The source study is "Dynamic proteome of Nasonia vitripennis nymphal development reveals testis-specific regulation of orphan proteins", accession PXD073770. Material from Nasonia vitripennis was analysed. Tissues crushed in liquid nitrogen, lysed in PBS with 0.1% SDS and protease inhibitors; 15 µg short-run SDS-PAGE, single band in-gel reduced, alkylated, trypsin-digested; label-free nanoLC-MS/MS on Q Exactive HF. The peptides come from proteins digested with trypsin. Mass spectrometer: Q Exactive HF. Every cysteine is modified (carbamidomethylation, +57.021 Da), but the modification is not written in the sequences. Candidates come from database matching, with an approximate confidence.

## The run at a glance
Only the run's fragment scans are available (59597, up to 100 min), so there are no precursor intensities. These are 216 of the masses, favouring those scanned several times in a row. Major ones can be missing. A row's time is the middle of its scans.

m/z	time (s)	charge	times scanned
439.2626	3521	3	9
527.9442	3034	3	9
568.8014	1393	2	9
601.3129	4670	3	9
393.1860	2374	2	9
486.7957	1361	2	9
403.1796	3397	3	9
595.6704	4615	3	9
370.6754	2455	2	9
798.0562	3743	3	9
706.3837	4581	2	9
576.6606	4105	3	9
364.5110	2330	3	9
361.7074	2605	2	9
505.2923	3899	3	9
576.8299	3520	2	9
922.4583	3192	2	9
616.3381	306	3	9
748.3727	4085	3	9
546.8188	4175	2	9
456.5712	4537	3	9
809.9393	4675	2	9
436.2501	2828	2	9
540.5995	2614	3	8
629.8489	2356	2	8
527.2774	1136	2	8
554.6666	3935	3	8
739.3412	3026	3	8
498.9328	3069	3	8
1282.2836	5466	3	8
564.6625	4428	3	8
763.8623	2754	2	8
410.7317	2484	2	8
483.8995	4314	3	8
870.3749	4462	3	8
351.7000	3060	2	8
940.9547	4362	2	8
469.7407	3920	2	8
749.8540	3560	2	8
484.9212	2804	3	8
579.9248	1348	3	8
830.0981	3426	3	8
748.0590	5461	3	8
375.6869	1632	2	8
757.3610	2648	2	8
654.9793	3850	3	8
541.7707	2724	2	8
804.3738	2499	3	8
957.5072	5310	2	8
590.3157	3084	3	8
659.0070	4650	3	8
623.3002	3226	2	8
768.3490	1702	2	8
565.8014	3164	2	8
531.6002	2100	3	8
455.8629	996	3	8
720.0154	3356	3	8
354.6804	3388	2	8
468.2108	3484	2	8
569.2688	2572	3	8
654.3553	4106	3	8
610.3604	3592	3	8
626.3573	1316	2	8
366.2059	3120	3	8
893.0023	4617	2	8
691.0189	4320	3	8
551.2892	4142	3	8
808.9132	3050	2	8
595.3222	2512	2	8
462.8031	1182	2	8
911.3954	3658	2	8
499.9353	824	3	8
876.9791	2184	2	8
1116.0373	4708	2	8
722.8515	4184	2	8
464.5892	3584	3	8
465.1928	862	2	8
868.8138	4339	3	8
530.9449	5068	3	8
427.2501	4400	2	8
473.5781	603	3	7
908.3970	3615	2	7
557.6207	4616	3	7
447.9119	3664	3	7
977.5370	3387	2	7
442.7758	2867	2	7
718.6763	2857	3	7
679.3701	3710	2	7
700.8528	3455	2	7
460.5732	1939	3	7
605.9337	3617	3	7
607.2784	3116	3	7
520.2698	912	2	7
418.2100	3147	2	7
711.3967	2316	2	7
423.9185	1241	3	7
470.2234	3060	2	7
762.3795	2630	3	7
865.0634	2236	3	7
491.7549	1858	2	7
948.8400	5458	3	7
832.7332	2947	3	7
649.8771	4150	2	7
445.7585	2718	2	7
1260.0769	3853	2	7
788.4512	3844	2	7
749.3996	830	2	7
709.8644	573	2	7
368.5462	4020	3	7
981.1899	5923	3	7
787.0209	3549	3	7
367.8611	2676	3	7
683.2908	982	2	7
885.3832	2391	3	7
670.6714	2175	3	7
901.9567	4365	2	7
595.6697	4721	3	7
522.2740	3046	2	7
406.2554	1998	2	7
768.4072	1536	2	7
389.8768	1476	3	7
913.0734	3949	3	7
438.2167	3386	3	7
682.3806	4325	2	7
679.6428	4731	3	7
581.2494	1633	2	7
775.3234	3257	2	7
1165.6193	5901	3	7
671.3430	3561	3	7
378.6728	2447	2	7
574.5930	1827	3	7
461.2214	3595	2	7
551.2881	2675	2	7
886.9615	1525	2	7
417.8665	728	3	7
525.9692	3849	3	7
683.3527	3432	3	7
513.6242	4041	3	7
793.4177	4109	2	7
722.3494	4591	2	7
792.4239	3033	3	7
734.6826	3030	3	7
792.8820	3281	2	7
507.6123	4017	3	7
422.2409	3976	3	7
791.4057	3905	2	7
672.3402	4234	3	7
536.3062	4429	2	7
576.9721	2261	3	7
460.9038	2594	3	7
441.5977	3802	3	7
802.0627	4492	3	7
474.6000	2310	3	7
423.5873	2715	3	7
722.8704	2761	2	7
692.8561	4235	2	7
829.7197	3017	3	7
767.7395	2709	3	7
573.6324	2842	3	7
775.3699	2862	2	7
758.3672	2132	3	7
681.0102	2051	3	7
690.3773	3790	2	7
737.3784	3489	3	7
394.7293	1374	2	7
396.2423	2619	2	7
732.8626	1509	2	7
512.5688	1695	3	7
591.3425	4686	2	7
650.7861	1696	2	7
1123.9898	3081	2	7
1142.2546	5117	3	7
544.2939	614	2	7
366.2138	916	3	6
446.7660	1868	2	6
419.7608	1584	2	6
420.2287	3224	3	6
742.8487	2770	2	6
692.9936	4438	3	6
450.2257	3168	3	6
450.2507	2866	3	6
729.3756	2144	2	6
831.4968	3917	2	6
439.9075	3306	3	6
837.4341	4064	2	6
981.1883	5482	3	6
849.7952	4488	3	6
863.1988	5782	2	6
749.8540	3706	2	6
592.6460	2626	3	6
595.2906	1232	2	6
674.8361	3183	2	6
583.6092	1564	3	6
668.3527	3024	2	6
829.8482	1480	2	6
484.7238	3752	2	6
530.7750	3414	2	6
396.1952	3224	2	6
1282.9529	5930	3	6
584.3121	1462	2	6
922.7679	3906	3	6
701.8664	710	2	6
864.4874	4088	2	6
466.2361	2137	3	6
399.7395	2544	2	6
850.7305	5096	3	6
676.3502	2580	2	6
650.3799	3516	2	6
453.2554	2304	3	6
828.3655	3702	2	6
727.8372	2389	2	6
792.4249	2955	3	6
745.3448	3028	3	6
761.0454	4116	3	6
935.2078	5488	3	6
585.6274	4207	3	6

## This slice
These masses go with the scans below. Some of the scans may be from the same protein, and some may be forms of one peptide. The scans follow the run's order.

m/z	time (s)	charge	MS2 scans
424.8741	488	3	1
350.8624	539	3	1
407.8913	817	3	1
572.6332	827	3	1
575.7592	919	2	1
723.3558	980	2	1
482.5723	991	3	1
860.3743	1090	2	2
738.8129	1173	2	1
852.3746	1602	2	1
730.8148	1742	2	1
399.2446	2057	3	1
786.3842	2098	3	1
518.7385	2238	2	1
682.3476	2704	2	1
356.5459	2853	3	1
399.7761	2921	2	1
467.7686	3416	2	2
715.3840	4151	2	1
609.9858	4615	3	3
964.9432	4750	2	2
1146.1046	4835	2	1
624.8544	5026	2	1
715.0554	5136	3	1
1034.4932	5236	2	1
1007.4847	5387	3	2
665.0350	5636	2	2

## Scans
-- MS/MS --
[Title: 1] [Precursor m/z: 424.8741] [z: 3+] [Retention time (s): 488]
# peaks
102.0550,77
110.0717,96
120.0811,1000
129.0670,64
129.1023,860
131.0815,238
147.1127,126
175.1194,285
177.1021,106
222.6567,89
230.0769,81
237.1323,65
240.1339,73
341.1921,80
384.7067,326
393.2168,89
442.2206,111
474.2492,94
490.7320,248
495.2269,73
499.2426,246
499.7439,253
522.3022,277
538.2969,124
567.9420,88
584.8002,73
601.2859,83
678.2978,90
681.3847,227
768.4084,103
ID: AGFNDSPSHGRK 99%
Peak assignments: 147.1127 [y(1)], 681.3847 [y(6)], 341.1921 [y(6)++], 768.4084 [y(7)], 384.7067 [y(7)++], 442.2206 [y(8)++], 499.2426 [y(9)++], 601.2859 [y(11)++], 129.0670 [b(2)], 129.1023 [y(1)-H2O], 490.7320 [y(9)-NH3++], 230.0769 [internal-ND], 110.0717 [imm H], 120.0811 [imm F], 499.7439 [y(9)++ isotope]

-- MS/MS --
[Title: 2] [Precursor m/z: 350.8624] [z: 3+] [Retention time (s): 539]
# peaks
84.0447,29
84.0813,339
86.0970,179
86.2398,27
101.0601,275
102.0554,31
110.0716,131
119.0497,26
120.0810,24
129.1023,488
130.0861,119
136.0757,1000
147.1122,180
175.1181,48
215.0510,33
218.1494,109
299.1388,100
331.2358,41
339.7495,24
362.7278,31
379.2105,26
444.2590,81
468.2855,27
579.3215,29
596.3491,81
ID: YYKQHLAK 99%
Peak assignments: 147.1122 [y(1)], 218.1494 [y(2)], 331.2358 [y(3)], 468.2855 [y(4)], 596.3491 [y(5)], 362.7278 [y(6)++], 444.2590 [y(7)++], 129.1023 [y(1)-H2O], 130.0861 [y(1)-NH3], 579.3215 [y(5)-NH3], 299.1388 [a(2)], 379.2105 [internal-QHL], 84.0447 [imm Q-NH3], 84.0813 [imm K-NH3], 86.0970 [imm L/I], 110.0716 [imm H], 136.0757 [imm Y]

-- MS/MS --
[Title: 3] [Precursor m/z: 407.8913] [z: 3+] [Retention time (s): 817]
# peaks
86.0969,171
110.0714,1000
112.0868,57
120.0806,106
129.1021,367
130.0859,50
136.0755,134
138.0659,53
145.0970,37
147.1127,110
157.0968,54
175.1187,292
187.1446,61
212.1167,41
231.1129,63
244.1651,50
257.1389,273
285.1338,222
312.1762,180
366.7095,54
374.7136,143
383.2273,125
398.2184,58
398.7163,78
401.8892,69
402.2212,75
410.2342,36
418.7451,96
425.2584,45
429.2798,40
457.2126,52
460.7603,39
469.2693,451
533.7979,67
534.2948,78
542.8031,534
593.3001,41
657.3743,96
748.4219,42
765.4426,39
ID: HFTAPSHIRR 99%
Peak assignments: 175.1187 [y(1)], 765.4426 [y(6)], 383.2273 [y(6)++], 418.7451 [y(7)++], 469.2693 [y(8)++], 542.8031 [y(9)++], 285.1338 [b(2)], 748.4219 [y(6)-NH3], 374.7136 [y(6)-NH3++], 410.2342 [y(7)-NH3++], 460.7603 [y(8)-NH3++], 533.7979 [y(9)-H2O++], 534.2948 [y(9)-NH3++], 257.1389 [a(2)], 401.8892 [precursor-H2O+++], 86.0969 [imm L/I], 110.0714 [imm H], 112.0868 [imm R-NH3], 120.0806 [imm F], 402.2212 [precursor-H2O+++ isotope]

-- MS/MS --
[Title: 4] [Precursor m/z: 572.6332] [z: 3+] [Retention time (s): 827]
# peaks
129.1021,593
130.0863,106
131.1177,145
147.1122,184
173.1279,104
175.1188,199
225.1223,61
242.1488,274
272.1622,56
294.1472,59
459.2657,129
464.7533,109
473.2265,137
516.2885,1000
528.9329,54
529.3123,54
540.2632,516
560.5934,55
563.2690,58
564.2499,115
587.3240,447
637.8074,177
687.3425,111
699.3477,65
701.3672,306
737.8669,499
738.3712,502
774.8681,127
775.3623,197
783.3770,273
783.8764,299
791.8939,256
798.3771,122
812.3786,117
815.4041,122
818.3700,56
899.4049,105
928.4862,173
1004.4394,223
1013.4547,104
ID: IQTVAAKGECEPERK 90%
Peak assignments: 147.1122 [y(1)], 529.3123 [y(4)], 1004.4394 [y(8)], 637.8074 [y(11)++], 687.3425 [y(12)++], 737.8669 [y(13)++], 242.1488 [b(2)], 129.1021 [y(1)-H2O], 130.0863 [y(1)-NH3], 225.1223 [b(2)-NH3], 738.3712 [y(13)++ isotope]
Apparently also in the isolation window: MGQRPQNSNNAGGNLR (3+, m/z 571.95): 175.1188 [y(1)], 459.2657 [y(4)], 473.2265 [b(4)], 516.2885 [y(5)], 587.3240 [y(6)], 701.3672 [y(7)], 812.3786 [b(7)], 815.4041 [y(8)], 899.4049 [b(8)], 1013.4547 [b(9)]

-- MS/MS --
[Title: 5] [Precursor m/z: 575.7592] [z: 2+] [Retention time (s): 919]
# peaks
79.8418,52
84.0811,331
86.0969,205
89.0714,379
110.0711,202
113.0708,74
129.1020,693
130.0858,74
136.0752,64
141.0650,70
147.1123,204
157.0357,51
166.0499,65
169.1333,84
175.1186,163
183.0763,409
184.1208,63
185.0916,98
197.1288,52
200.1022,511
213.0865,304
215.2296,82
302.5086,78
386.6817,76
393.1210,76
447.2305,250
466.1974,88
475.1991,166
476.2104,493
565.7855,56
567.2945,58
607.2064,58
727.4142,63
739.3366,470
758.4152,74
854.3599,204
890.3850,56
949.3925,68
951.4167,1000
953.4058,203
ID: AQPDYEGNTR 99%
Peak assignments: 175.1186 [y(1)], 447.2305 [y(4)], 739.3366 [y(6)], 854.3599 [y(7)], 951.4167 [y(8)], 476.2104 [y(8)++], 200.1022 [b(2)], 183.0763 [b(2)-NH3], 185.0916 [internal-PD-CO], 213.0865 [internal-PD], 136.0752 [imm Y]

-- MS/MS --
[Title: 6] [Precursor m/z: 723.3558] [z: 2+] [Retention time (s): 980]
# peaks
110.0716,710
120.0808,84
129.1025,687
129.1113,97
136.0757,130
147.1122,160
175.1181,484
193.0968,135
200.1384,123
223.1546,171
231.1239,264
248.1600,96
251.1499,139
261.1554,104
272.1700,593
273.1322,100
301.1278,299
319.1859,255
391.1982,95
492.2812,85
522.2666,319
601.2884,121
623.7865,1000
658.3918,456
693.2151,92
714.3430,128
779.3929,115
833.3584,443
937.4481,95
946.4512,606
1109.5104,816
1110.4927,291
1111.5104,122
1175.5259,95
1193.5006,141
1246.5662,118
ID: AKHYLDESTEPR 99%
Peak assignments: 175.1181 [y(1)], 272.1700 [y(2)], 833.3584 [y(7)], 946.4512 [y(8)], 1109.5104 [y(9)], 1246.5662 [y(10)], 623.7865 [y(10)++], 200.1384 [b(2)], 319.1859 [b(3)-H2O], 714.3430 [precursor-H2O++], 273.1322 [internal-HY-CO], 301.1278 [internal-HY], 110.0716 [imm H], 129.1113 [imm R], 136.0757 [imm Y]

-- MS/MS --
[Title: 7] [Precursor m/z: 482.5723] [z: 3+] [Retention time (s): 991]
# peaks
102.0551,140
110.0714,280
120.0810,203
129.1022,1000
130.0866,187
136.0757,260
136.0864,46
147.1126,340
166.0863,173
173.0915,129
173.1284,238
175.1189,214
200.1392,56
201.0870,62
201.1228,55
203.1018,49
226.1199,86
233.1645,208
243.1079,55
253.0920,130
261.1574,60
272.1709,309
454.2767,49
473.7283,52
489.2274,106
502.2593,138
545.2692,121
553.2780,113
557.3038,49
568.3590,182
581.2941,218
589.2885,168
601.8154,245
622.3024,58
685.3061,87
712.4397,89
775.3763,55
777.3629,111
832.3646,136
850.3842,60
Same neutral mass as scan 6, in a different charge state and at about the same time. The peaks in common include scan 6's b(2), y(1) and y(2).
ID: AKHYLDESTEPR 95%
Peak assignments: 175.1189 [y(1)], 272.1709 [y(2)], 502.2593 [y(4)], 589.2885 [y(5)], 473.7283 [y(8)++], 200.1392 [b(2)], 102.0551 [imm E], 110.0714 [imm H], 136.0757 [imm Y]

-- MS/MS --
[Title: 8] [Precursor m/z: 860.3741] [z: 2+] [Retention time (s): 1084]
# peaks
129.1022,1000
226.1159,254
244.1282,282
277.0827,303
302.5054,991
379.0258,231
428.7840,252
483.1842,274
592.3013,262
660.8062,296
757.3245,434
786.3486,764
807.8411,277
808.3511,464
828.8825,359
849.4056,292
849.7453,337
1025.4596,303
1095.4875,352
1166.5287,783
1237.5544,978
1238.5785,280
ID: DKGKYSEESAAAM[Oxidation]ETS 90%
Peak assignments: 483.1842 [y(4)], 244.1282 [b(2)], 592.3013 [b(5)], 1095.4875 [b(10)], 1166.5287 [b(11)], 1237.5544 [b(12)], 757.3245 [b(14)++], 807.8411 [b(15)++], 226.1159 [b(2)-H2O]

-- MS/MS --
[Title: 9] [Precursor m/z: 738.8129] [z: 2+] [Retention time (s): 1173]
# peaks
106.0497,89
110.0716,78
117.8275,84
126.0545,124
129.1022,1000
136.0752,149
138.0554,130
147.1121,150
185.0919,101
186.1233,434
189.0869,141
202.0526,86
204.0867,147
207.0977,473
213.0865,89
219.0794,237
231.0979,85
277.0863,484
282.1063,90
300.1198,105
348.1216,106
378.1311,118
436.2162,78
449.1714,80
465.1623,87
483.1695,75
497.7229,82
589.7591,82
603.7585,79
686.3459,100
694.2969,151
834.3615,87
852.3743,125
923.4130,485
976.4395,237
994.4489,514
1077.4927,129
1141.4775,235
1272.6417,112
Against scan 8, this peptide measures about 243.12 Da lighter. Moved by the same mass: scan 8's b(10) to 852.3743 (b(8) here), b(11) to 923.4130 (b(9) here), b(12) to 994.4489 (b(10) here).
ID: GKYSEESAAAM[Oxidation]ETS 99%
Peak assignments: 106.0497 [y(1)], 207.0977 [y(2)], 483.1695 [y(4)], 186.1233 [b(2)], 436.2162 [b(4)], 694.2969 [b(6)], 852.3743 [b(8)], 923.4130 [b(9)], 994.4489 [b(10)], 497.7229 [b(10)++], 1141.4775 [b(11)], 189.0869 [y(2)-H2O], 465.1623 [y(4)-H2O], 834.3615 [b(8)-H2O], 976.4395 [b(10)-H2O], 213.0865 [internal-ET-H2O], 219.0794 [internal-AM[Oxidation]], 231.0979 [internal-ET], 277.0863 [internal-M[Oxidation]E], 348.1216 [internal-AM[Oxidation]E], 378.1311 [internal-M[Oxidation]ET], 449.1714 [internal-AM[Oxidation]ET], 136.0752 [imm Y]

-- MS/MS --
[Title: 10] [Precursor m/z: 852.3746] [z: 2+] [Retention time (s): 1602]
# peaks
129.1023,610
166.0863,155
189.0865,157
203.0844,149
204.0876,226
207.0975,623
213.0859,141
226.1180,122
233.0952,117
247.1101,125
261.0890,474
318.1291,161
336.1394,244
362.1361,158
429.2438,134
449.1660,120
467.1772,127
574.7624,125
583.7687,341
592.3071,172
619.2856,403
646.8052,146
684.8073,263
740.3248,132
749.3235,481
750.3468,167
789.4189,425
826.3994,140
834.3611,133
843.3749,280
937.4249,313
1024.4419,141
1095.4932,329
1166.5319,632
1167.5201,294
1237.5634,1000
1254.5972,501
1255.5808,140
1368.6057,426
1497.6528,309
Relative to scan 8, this peptide measures about 16.00 Da lighter. Shared peaks include that scan's b(5), b(10), b(11) and b(12). Moved by the same mass, divided by the ion's charge: scan 8's b(14)++ to 749.3235, y(4) to 467.1772.
ID: DKGKYSEESAAAMETS 98%
Peak assignments: 207.0975 [y(2)], 336.1394 [y(3)], 467.1772 [y(4)], 429.2438 [b(4)], 592.3071 [b(5)], 937.4249 [b(8)], 1095.4932 [b(10)], 1166.5319 [b(11)], 583.7687 [b(11)++], 1237.5634 [b(12)], 619.2856 [b(12)++], 1368.6057 [b(13)], 684.8073 [b(13)++], 1497.6528 [b(14)], 749.3235 [b(14)++], 189.0865 [y(2)-H2O], 318.1291 [y(3)-H2O], 449.1660 [y(4)-H2O], 226.1180 [b(2)-H2O], 574.7624 [b(11)-H2O++], 740.3248 [b(14)-H2O++], 843.3749 [precursor-H2O++], 203.0844 [internal-AM], 233.0952 [internal-ME-CO], 261.0890 [internal-ME], 362.1361 [internal-MET]

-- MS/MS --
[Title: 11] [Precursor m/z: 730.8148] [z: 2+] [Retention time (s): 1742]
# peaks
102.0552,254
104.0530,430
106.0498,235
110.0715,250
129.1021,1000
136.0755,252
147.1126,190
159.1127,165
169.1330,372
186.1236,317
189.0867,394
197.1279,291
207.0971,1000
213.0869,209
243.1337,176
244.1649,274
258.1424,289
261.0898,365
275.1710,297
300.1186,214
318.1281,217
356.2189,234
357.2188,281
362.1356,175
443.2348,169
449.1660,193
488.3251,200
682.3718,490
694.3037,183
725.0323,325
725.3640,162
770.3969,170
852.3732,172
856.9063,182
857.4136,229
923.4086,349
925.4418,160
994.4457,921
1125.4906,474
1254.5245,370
Relative to scan 9, the neutral mass is about 16.00 Da lighter. Shared peaks include scan 9's b(2), b(6), b(8), b(9), b(10), y(1) and y(2). Shifted by that mass: that scan's b(11) to 1125.4906.
ID: GKYSEESAAAMETS 99%
Peak assignments: 106.0498 [y(1)], 207.0971 [y(2)], 186.1236 [b(2)], 694.3037 [b(6)], 852.3732 [b(8)], 923.4086 [b(9)], 994.4457 [b(10)], 1125.4906 [b(11)], 1254.5245 [b(12)], 189.0867 [y(2)-H2O], 318.1281 [y(3)-H2O], 449.1660 [y(4)-H2O], 261.0898 [internal-ME], 362.1356 [internal-MET], 102.0552 [imm E], 104.0530 [imm M], 136.0755 [imm Y]

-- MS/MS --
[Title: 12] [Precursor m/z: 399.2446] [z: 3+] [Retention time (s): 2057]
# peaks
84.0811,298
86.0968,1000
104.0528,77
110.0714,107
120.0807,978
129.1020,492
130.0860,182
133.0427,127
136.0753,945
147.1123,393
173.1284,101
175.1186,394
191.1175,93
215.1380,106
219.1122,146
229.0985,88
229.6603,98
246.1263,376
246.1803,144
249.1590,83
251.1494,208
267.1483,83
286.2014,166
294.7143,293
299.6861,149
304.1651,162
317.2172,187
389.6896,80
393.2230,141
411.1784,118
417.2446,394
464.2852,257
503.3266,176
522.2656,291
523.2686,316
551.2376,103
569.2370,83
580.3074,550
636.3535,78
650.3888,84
ID: KKFVIYIER 99%
Peak assignments: 175.1186 [y(1)], 417.2446 [y(3)], 580.3074 [y(4)], 129.1020 [b(2)++], 84.0811 [imm K-NH3], 86.0968 [imm L/I], 120.0807 [imm F], 136.0753 [imm Y]

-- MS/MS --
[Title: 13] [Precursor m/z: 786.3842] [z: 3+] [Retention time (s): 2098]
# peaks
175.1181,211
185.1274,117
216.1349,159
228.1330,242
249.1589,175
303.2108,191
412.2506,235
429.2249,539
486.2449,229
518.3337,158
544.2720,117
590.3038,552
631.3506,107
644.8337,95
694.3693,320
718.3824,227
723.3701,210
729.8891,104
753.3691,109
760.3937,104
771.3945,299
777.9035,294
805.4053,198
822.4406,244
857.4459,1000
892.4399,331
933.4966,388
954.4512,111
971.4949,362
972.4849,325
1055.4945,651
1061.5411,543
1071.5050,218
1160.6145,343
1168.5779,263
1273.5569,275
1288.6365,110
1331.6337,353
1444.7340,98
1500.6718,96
ID: SKGDGVNISNGEDINPENVDRK 90%
Peak assignments: 303.2108 [y(2)], 631.3506 [y(5)], 760.3937 [y(6)], 857.4459 [y(7)], 429.2249 [y(7)++], 971.4949 [y(8)], 486.2449 [y(8)++], 1071.5050 [y(20)++], 216.1349 [b(2)], 544.2720 [b(6)], 771.3945 [b(8)], 972.4849 [b(10)], 1273.5569 [b(13)], 1500.6718 [b(15)], 954.4512 [b(10)-H2O]
Apparently also in the isolation window: KLYIYSSGSVEAQK (2+, m/z 786.91): 518.3337 [b(4)], 805.4053 [y(8)], 892.4399 [y(9)], 1055.4945 [y(10)], 1168.5779 [y(11)], 1444.7340 [y(13)]

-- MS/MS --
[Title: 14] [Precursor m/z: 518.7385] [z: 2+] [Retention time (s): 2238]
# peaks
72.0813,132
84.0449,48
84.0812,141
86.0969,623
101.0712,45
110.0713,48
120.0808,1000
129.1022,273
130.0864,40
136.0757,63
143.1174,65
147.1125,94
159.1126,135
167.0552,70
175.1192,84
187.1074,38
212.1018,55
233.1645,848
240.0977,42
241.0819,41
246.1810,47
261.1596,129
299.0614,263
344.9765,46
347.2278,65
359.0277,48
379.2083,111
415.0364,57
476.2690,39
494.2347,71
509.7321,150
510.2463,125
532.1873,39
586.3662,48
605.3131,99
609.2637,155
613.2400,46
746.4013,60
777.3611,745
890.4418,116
ID: QEGLDDGFR 99%
Peak assignments: 175.1192 [y(1)], 379.2083 [y(3)], 494.2347 [y(4)], 609.2637 [y(5)], 240.0977 [b(2)-H2O], 241.0819 [b(2)-NH3], 101.0712 [a(1)], 509.7321 [precursor-H2O++], 84.0449 [imm E-H2O], 86.0969 [imm L/I], 120.0808 [imm F]
Apparently also in the isolation window: FLGDEETVK (2+, m/z 519.26): 147.1125 [y(1)], 246.1810 [y(2)], 261.1596 [b(2)], 347.2278 [y(3)], 476.2690 [y(4)], 605.3131 [y(5)], 777.3611 [y(7)], 890.4418 [y(8)]

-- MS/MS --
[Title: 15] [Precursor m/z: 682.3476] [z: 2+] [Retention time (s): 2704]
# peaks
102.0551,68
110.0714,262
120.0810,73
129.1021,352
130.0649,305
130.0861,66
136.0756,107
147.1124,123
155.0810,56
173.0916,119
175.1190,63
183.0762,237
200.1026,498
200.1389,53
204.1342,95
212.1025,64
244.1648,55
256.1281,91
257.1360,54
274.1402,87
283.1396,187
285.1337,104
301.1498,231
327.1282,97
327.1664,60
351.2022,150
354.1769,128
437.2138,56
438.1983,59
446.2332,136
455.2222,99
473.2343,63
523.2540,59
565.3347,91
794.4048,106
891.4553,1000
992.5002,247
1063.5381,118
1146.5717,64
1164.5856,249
ID: AQTATPGGDTIFGK 99%
Peak assignments: 147.1124 [y(1)], 204.1342 [y(2)], 351.2022 [y(3)], 565.3347 [y(5)], 794.4048 [y(8)], 891.4553 [y(9)], 446.2332 [y(9)++], 992.5002 [y(10)], 1063.5381 [y(11)], 1164.5856 [y(12)], 200.1026 [b(2)], 301.1498 [b(3)], 473.2343 [b(5)], 129.1021 [y(1)-H2O], 130.0861 [y(1)-NH3], 1146.5717 [y(12)-H2O], 183.0762 [b(2)-NH3], 283.1396 [b(3)-H2O], 354.1769 [b(4)-H2O], 455.2222 [b(5)-H2O], 155.0810 [internal-PG], 173.0916 [internal-TA], 212.1025 [internal-PGG], 256.1281 [internal-TPG], 274.1402 [internal-TAT], 327.1282 [internal-PGGD], 327.1664 [internal-ATPG], 120.0810 [imm F]

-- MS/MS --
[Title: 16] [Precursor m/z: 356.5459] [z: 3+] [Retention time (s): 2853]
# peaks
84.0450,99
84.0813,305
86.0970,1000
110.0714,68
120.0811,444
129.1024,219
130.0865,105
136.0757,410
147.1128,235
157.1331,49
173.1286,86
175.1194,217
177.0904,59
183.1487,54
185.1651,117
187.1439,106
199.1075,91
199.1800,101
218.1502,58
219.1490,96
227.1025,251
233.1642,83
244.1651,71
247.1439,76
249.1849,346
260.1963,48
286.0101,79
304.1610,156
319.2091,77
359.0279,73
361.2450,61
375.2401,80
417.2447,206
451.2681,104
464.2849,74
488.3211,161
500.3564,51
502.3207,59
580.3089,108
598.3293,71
Against scan 12, the neutral mass is about 128.10 Da lighter. The peaks in common include that scan's y(1), y(3) and y(4).
ID: KFVIYIER 99%
Peak assignments: 175.1194 [y(1)], 304.1610 [y(2)], 417.2447 [y(3)], 580.3089 [y(4)], 375.2401 [b(3)], 488.3211 [b(4)], 219.1490 [internal-FV-CO], 247.1439 [internal-FV], 84.0450 [imm E-H2O], 84.0813 [imm K-NH3], 86.0970 [imm L/I], 120.0811 [imm F], 136.0757 [imm Y]

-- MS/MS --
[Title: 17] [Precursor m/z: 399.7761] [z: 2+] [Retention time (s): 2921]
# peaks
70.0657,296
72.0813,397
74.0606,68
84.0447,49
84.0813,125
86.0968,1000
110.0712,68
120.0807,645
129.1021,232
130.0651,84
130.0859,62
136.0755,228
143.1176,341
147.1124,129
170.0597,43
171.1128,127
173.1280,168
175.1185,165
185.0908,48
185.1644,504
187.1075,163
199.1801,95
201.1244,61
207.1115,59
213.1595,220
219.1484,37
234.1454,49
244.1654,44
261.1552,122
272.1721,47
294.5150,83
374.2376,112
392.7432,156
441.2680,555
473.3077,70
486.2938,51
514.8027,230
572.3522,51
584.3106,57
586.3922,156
ID: LVIVLNK 85%; alternatively LVVLLNK 10%
Peak assignments under the best match: 147.1124 [y(1)], 261.1552 [y(2)], 374.2376 [y(3)], 473.3077 [y(4)], 586.3922 [y(5)], 213.1595 [b(2)], 129.1021 [y(1)-H2O], 130.0859 [y(1)-NH3], 185.1644 [a(2)], 72.0813 [imm V], 84.0813 [imm K-NH3], 86.0968 [imm L/I]

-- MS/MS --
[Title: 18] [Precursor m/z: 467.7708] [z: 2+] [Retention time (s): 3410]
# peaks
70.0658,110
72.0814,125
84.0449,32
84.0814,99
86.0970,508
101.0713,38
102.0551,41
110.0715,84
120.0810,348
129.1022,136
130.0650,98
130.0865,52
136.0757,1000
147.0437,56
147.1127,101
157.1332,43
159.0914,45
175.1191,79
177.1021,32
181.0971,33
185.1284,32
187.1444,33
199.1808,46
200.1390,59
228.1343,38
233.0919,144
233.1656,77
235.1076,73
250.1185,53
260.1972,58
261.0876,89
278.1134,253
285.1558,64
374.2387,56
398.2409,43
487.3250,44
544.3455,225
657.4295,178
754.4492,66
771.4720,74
ID: YNLGLNLK 99%
Peak assignments: 147.1127 [y(1)], 260.1972 [y(2)], 374.2387 [y(3)], 487.3250 [y(4)], 544.3455 [y(5)], 657.4295 [y(6)], 771.4720 [y(7)], 278.1134 [b(2)], 129.1022 [y(1)-H2O], 130.0865 [y(1)-NH3], 754.4492 [y(7)-NH3], 261.0876 [b(2)-NH3], 250.1185 [a(2)], 200.1390 [internal-NL-CO], 228.1343 [internal-NL], 285.1558 [internal-NLG], 398.2409 [internal-NLGL], 84.0814 [imm K-NH3], 86.0970 [imm L/I], 136.0757 [imm Y]

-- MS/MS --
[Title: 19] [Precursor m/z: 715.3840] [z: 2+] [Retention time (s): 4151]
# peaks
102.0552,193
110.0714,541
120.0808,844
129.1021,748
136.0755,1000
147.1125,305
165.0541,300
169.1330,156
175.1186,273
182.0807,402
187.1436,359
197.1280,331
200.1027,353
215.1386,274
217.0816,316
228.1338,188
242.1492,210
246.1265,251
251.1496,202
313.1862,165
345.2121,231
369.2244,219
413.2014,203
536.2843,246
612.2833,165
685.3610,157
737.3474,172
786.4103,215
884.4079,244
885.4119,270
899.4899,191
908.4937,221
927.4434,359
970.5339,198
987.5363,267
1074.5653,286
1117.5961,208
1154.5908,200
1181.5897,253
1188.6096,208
ID: AGLNSGDELIEAIK 90%
Peak assignments: 147.1125 [y(1)], 987.5363 [y(9)], 1074.5653 [y(10)], 1188.6096 [y(11)], 242.1492 [b(3)], 129.1021 [y(1)-H2O], 102.0552 [imm E]
Apparently also in the isolation window: AQLFALTGVQPER (2+, m/z 715.39): 175.1186 [y(1)], 200.1027 [b(2)], 313.1862 [b(3)], 685.3610 [y(6)], 786.4103 [y(7)], 899.4899 [y(8)], 970.5339 [y(9)], 1117.5961 [y(10)]

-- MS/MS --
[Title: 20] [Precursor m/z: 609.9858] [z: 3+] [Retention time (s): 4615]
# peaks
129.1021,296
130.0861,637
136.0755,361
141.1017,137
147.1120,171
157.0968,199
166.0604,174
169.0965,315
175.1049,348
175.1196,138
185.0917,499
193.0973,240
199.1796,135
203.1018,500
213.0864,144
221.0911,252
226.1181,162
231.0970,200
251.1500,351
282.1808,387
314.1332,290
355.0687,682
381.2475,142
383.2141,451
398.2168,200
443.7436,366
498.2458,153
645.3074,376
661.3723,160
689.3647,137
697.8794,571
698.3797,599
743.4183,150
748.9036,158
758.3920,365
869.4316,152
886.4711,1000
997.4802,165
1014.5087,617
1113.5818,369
ID: TTETPALVQQLFDHAR as its M+1 isotope 99%
Peak assignments: 175.1196 [y(1)], 383.2141 [y(3)], 498.2458 [y(4)], 645.3074 [y(5)], 758.3920 [y(6)], 1014.5087 [y(8)], 1113.5818 [y(9)], 697.8794 [y(12)++], 203.1018 [b(2)], 869.4316 [y(7)-NH3], 997.4802 [y(8)-NH3], 689.3647 [y(12)-NH3++], 185.0917 [b(2)-H2O], 314.1332 [b(3)-H2O], 175.1049 [a(2)], 141.1017 [internal-PA-CO], 169.0965 [internal-PA], 213.0864 [internal-TE-H2O], 231.0970 [internal-TE], 282.1808 [internal-PAL], 381.2475 [internal-PALV], 698.3797 [y(12)++ isotope]

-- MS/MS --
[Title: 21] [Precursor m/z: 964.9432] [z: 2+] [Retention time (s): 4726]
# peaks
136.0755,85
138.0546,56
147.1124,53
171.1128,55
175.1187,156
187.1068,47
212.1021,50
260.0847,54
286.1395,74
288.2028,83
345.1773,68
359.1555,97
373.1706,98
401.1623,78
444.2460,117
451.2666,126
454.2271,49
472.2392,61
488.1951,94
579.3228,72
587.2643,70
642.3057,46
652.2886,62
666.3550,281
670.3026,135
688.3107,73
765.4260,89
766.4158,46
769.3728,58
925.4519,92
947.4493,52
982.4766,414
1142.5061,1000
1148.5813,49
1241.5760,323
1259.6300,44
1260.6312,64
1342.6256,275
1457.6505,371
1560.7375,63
ID: VSDGLDTVCGCVSQYLR 99%
Peak assignments: 175.1187 [y(1)], 288.2028 [y(2)], 451.2666 [y(3)], 579.3228 [y(4)], 666.3550 [y(5)], 765.4260 [y(6)], 925.4519 [y(7)], 982.4766 [y(8)], 1142.5061 [y(9)], 1241.5760 [y(10)], 1342.6256 [y(11)], 1457.6505 [y(12)], 187.1068 [b(2)], 359.1555 [b(4)], 472.2392 [b(5)], 587.2643 [b(6)], 688.3107 [b(7)], 454.2271 [b(5)-H2O], 670.3026 [b(7)-H2O], 769.3728 [b(8)-H2O], 444.2460 [a(5)], 171.1128 [internal-GL], 286.1395 [internal-DGL], 373.1706 [internal-SDGL], 136.0755 [imm Y]

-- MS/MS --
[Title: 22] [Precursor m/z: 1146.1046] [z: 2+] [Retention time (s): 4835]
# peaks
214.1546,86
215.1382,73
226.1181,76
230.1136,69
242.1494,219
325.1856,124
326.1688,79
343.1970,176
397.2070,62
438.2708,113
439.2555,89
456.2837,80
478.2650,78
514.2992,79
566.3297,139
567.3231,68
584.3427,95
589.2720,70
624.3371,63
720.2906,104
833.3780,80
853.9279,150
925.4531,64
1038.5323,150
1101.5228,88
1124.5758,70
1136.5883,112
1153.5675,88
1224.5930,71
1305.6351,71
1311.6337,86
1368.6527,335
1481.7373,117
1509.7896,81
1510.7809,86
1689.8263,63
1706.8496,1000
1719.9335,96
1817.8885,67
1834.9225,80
ID: QLTLQPQLGSADLNATFYGPR as its M+1 isotope 99%
Peak assignments: 925.4531 [y(8)], 1038.5323 [y(9)], 1153.5675 [y(10)], 1224.5930 [y(11)], 1311.6337 [y(12)], 1368.6527 [y(13)], 1481.7373 [y(14)], 1706.8496 [y(16)], 853.9279 [y(16)++], 1834.9225 [y(17)], 242.1494 [b(2)], 343.1970 [b(3)], 456.2837 [b(4)], 584.3427 [b(5)], 1689.8263 [y(16)-NH3], 1817.8885 [y(17)-NH3], 325.1856 [b(3)-H2O], 326.1688 [b(3)-NH3], 438.2708 [b(4)-H2O], 439.2555 [b(4)-NH3], 566.3297 [b(5)-H2O], 214.1546 [a(2)], 1136.5883 [precursor-H2O++], 215.1382 [internal-LT], 226.1181 [internal-QP]

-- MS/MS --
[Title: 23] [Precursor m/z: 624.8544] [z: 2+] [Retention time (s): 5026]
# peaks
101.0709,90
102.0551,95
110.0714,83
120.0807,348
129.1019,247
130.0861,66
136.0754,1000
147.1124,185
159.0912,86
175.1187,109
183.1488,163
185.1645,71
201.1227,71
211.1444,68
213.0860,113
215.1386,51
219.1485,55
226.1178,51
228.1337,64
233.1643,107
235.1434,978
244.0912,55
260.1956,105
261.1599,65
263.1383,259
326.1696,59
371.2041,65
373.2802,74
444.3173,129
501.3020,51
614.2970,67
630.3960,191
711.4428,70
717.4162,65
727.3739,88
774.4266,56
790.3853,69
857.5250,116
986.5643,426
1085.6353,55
ID: YVENIWALLK 99%
Peak assignments: 147.1124 [y(1)], 260.1956 [y(2)], 373.2802 [y(3)], 444.3173 [y(4)], 630.3960 [y(5)], 857.5250 [y(7)], 986.5643 [y(8)], 1085.6353 [y(9)], 263.1383 [b(2)], 129.1019 [y(1)-H2O], 130.0861 [y(1)-NH3], 235.1434 [a(2)], 228.1337 [internal-NI], 244.0912 [internal-EN], 371.2041 [internal-IWA], 102.0551 [imm E], 136.0754 [imm Y], 159.0912 [imm W]

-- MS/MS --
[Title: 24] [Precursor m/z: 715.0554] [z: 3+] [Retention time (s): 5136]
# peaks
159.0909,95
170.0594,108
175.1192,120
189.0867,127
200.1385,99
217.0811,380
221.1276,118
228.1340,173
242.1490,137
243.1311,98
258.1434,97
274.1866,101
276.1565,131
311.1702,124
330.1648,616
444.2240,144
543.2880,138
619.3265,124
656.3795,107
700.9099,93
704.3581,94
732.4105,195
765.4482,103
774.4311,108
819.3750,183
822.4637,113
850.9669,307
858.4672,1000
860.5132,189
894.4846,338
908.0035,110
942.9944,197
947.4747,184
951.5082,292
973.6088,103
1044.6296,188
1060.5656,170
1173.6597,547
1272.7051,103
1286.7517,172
ID: AGLNSGDELIEAIKITLEEK 99%
Peak assignments: 276.1565 [y(2)], 619.3265 [y(5)], 732.4105 [y(6)], 860.5132 [y(7)], 973.6088 [y(8)], 1044.6296 [y(9)], 1173.6597 [y(10)], 1286.7517 [y(11)], 822.4637 [y(14)++], 850.9669 [y(15)++], 894.4846 [y(16)++], 951.5082 [y(17)++], 242.1490 [b(3)], 258.1434 [y(2)-H2O], 942.9944 [y(17)-NH3++]
Apparently also in the isolation window: TDLVPAFQVLLKDTEAEVR (3+, m/z 715.39): 175.1192 [y(1)], 217.0811 [b(2)], 274.1866 [y(2)], 330.1648 [b(3)], 704.3581 [y(6)], 947.4747 [y(8)], 1060.5656 [y(9)]

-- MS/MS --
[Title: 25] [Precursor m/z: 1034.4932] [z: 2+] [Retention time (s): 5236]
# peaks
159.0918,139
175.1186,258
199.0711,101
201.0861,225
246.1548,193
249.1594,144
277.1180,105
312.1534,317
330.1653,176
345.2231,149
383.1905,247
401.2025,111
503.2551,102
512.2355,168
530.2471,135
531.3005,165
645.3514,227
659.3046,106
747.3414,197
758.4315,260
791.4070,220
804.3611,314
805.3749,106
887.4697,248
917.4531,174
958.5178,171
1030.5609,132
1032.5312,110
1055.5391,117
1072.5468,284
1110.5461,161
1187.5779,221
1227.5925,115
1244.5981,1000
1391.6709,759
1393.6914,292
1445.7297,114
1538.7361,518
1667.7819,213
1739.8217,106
ID: ESLAEFFGDNAELNWVAR 99%
Peak assignments: 175.1186 [y(1)], 246.1548 [y(2)], 345.2231 [y(3)], 531.3005 [y(4)], 645.3514 [y(5)], 758.4315 [y(6)], 887.4697 [y(7)], 958.5178 [y(8)], 1072.5468 [y(9)], 1187.5779 [y(10)], 1244.5981 [y(11)], 1391.6709 [y(12)], 1538.7361 [y(13)], 1667.7819 [y(14)], 330.1653 [b(3)], 401.2025 [b(4)], 530.2471 [b(5)], 1055.5391 [y(9)-NH3], 917.4531 [y(16)-H2O++], 199.0711 [b(2)-H2O], 312.1534 [b(3)-H2O], 383.1905 [b(4)-H2O], 512.2355 [b(5)-H2O], 659.3046 [b(6)-H2O], 201.0861 [internal-AE], 277.1180 [internal-EF], 159.0918 [imm W]

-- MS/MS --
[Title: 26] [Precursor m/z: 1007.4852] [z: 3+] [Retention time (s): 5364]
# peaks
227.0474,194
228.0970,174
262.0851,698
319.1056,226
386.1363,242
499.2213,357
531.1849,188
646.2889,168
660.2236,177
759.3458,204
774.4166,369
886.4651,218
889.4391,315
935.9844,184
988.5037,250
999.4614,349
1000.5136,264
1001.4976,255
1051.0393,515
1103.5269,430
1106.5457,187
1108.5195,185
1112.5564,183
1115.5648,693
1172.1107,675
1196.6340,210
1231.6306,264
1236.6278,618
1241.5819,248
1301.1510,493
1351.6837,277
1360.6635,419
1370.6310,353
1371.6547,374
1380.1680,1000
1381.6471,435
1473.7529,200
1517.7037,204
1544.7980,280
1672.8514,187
ID: TCGTEELETEVVQAIEKDVDASLEAQR 99%
Peak assignments: 774.4166 [y(7)], 889.4391 [y(8)], 988.5037 [y(9)], 1103.5269 [y(10)], 1231.6306 [y(11)], 1360.6635 [y(12)], 1473.7529 [y(13)], 1544.7980 [y(14)], 1672.8514 [y(15)], 886.4651 [y(16)++], 935.9844 [y(17)++], 1000.5136 [y(18)++], 1051.0393 [y(19)++], 1115.5648 [y(20)++], 1172.1107 [y(21)++], 1236.6278 [y(22)++], 1301.1510 [y(23)++], 1351.6837 [y(24)++], 1380.1680 [y(25)++], 262.0851 [b(2)], 319.1056 [b(3)], 1106.5457 [y(20)-H2O++], 1371.6547 [y(25)-NH3++], 531.1849 [b(5)-H2O], 660.2236 [b(6)-H2O], 1001.4976 [precursor-H2O+++]

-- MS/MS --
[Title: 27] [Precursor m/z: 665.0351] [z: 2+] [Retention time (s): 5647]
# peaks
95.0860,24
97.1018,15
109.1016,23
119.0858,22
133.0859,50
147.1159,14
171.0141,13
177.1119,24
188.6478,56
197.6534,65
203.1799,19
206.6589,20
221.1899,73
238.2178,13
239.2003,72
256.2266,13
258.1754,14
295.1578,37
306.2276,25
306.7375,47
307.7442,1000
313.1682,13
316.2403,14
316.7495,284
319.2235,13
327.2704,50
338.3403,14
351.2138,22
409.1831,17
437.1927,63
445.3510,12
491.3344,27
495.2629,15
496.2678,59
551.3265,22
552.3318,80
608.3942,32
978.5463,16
ID: unknown

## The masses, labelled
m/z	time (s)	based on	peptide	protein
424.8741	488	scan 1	AGFNDSPSHGRK	5'-3' exoribonuclease 2 (A0A7M7IUX8)
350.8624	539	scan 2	YYKQHLAK	Cullin family profile domain-containing protein (A0A7M7HA55)
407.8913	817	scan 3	HFTAPSHIRR	KOW domain-containing protein (A0A7M7G558)
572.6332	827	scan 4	IQTVAAKGECEPERK	Cullin family profile domain-containing protein (A0A7M7HA55)
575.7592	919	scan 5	AQPDYEGNTR	5'-3' exoribonuclease 2 (A0A7M7IUX8)
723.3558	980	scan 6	AKHYLDESTEPR	Cullin family profile domain-containing protein (A0A7M7HA55)
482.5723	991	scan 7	AKHYLDESTEPR	Cullin family profile domain-containing protein (A0A7M7HA55)
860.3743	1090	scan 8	DKGKYSEESAAAM[Oxidation]ETS	KOW domain-containing protein (A0A7M7G558)
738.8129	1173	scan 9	GKYSEESAAAM[Oxidation]ETS	KOW domain-containing protein (A0A7M7G558)
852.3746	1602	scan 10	DKGKYSEESAAAMETS	KOW domain-containing protein (A0A7M7G558)
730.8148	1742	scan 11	GKYSEESAAAMETS	KOW domain-containing protein (A0A7M7G558)
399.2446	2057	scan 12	KKFVIYIER	KOW domain-containing protein (A0A7M7G558)
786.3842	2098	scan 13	SKGDGVNISNGEDINPENVDRK	GCS light chain (A0A7M7G4I6)
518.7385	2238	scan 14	QEGLDDGFR	HIT domain-containing protein (A0A7M7LRI9)
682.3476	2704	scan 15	AQTATPGGDTIFGK	HIT domain-containing protein (A0A7M7LRI9)
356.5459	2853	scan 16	KFVIYIER	KOW domain-containing protein (A0A7M7G558)
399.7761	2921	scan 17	LVIVLNK	GCS light chain (A0A7M7G4I6)
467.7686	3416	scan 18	YNLGLNLK	5'-3' exoribonuclease 2 (A0A7M7IUX8)
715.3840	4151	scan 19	AGLNSGDELIEAIK	GCS light chain (A0A7M7G4I6)
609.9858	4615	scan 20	TTETPALVQQLFDHAR as its M+1 isotope	5'-3' exoribonuclease 2 (A0A7M7IUX8)
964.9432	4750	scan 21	VSDGLDTVCGCVSQYLR	Cullin family profile domain-containing protein (A0A7M7HA55)
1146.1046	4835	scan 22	QLTLQPQLGSADLNATFYGPR as its M+1 isotope	Cullin family profile domain-containing protein (A0A7M7HA55)
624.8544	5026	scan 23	YVENIWALLK	Cullin family profile domain-containing protein (A0A7M7HA55)
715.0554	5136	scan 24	AGLNSGDELIEAIKITLEEK	GCS light chain (A0A7M7G4I6)
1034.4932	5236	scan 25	ESLAEFFGDNAELNWVAR	GCS light chain (A0A7M7G4I6)
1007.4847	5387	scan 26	TCGTEELETEVVQAIEKDVDASLEAQR	5'-3' exoribonuclease 2 (A0A7M7IUX8)
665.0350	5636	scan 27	unassigned	-

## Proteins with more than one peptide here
- Scans 1, 5, 18, 20 and 26: 5 peptides of 5'-3' exoribonuclease 2 (100119339, A0A7M7IUX8). These scans cover residues 190-199, 939-946, 1034-1060, 1257-1268 and 1411-1426 of its 1747 residues.
- Scans 2, 4, 6, 7, 21, 22 and 23: 6 peptides of Cullin family profile domain-containing protein (100123007, A0A7M7HA55). These scans cover residues 48-57, 267-278, 325-341, 451-458, 567-587 and 704-718 of its 797 residues.
- Scans 3, 8, 9, 10, 11, 12 and 16: 5 peptides of KOW domain-containing protein (100119535, A0A7M7G558). These scans cover residues 18-27, 76-84 and 133-148 of its 148 residues.
- Scans 13, 17, 19, 24 and 25: 5 peptides of GCS light chain (100120263, A0A7M7G4I6). These scans cover residues 23-64, 101-107 and 199-216 of its 240 residues.
- Scans 14 and 15: 2 peptides of HIT domain-containing protein (A0A7M7LRI9). These scans cover residues 39-52 and 118-126 of its 157 residues.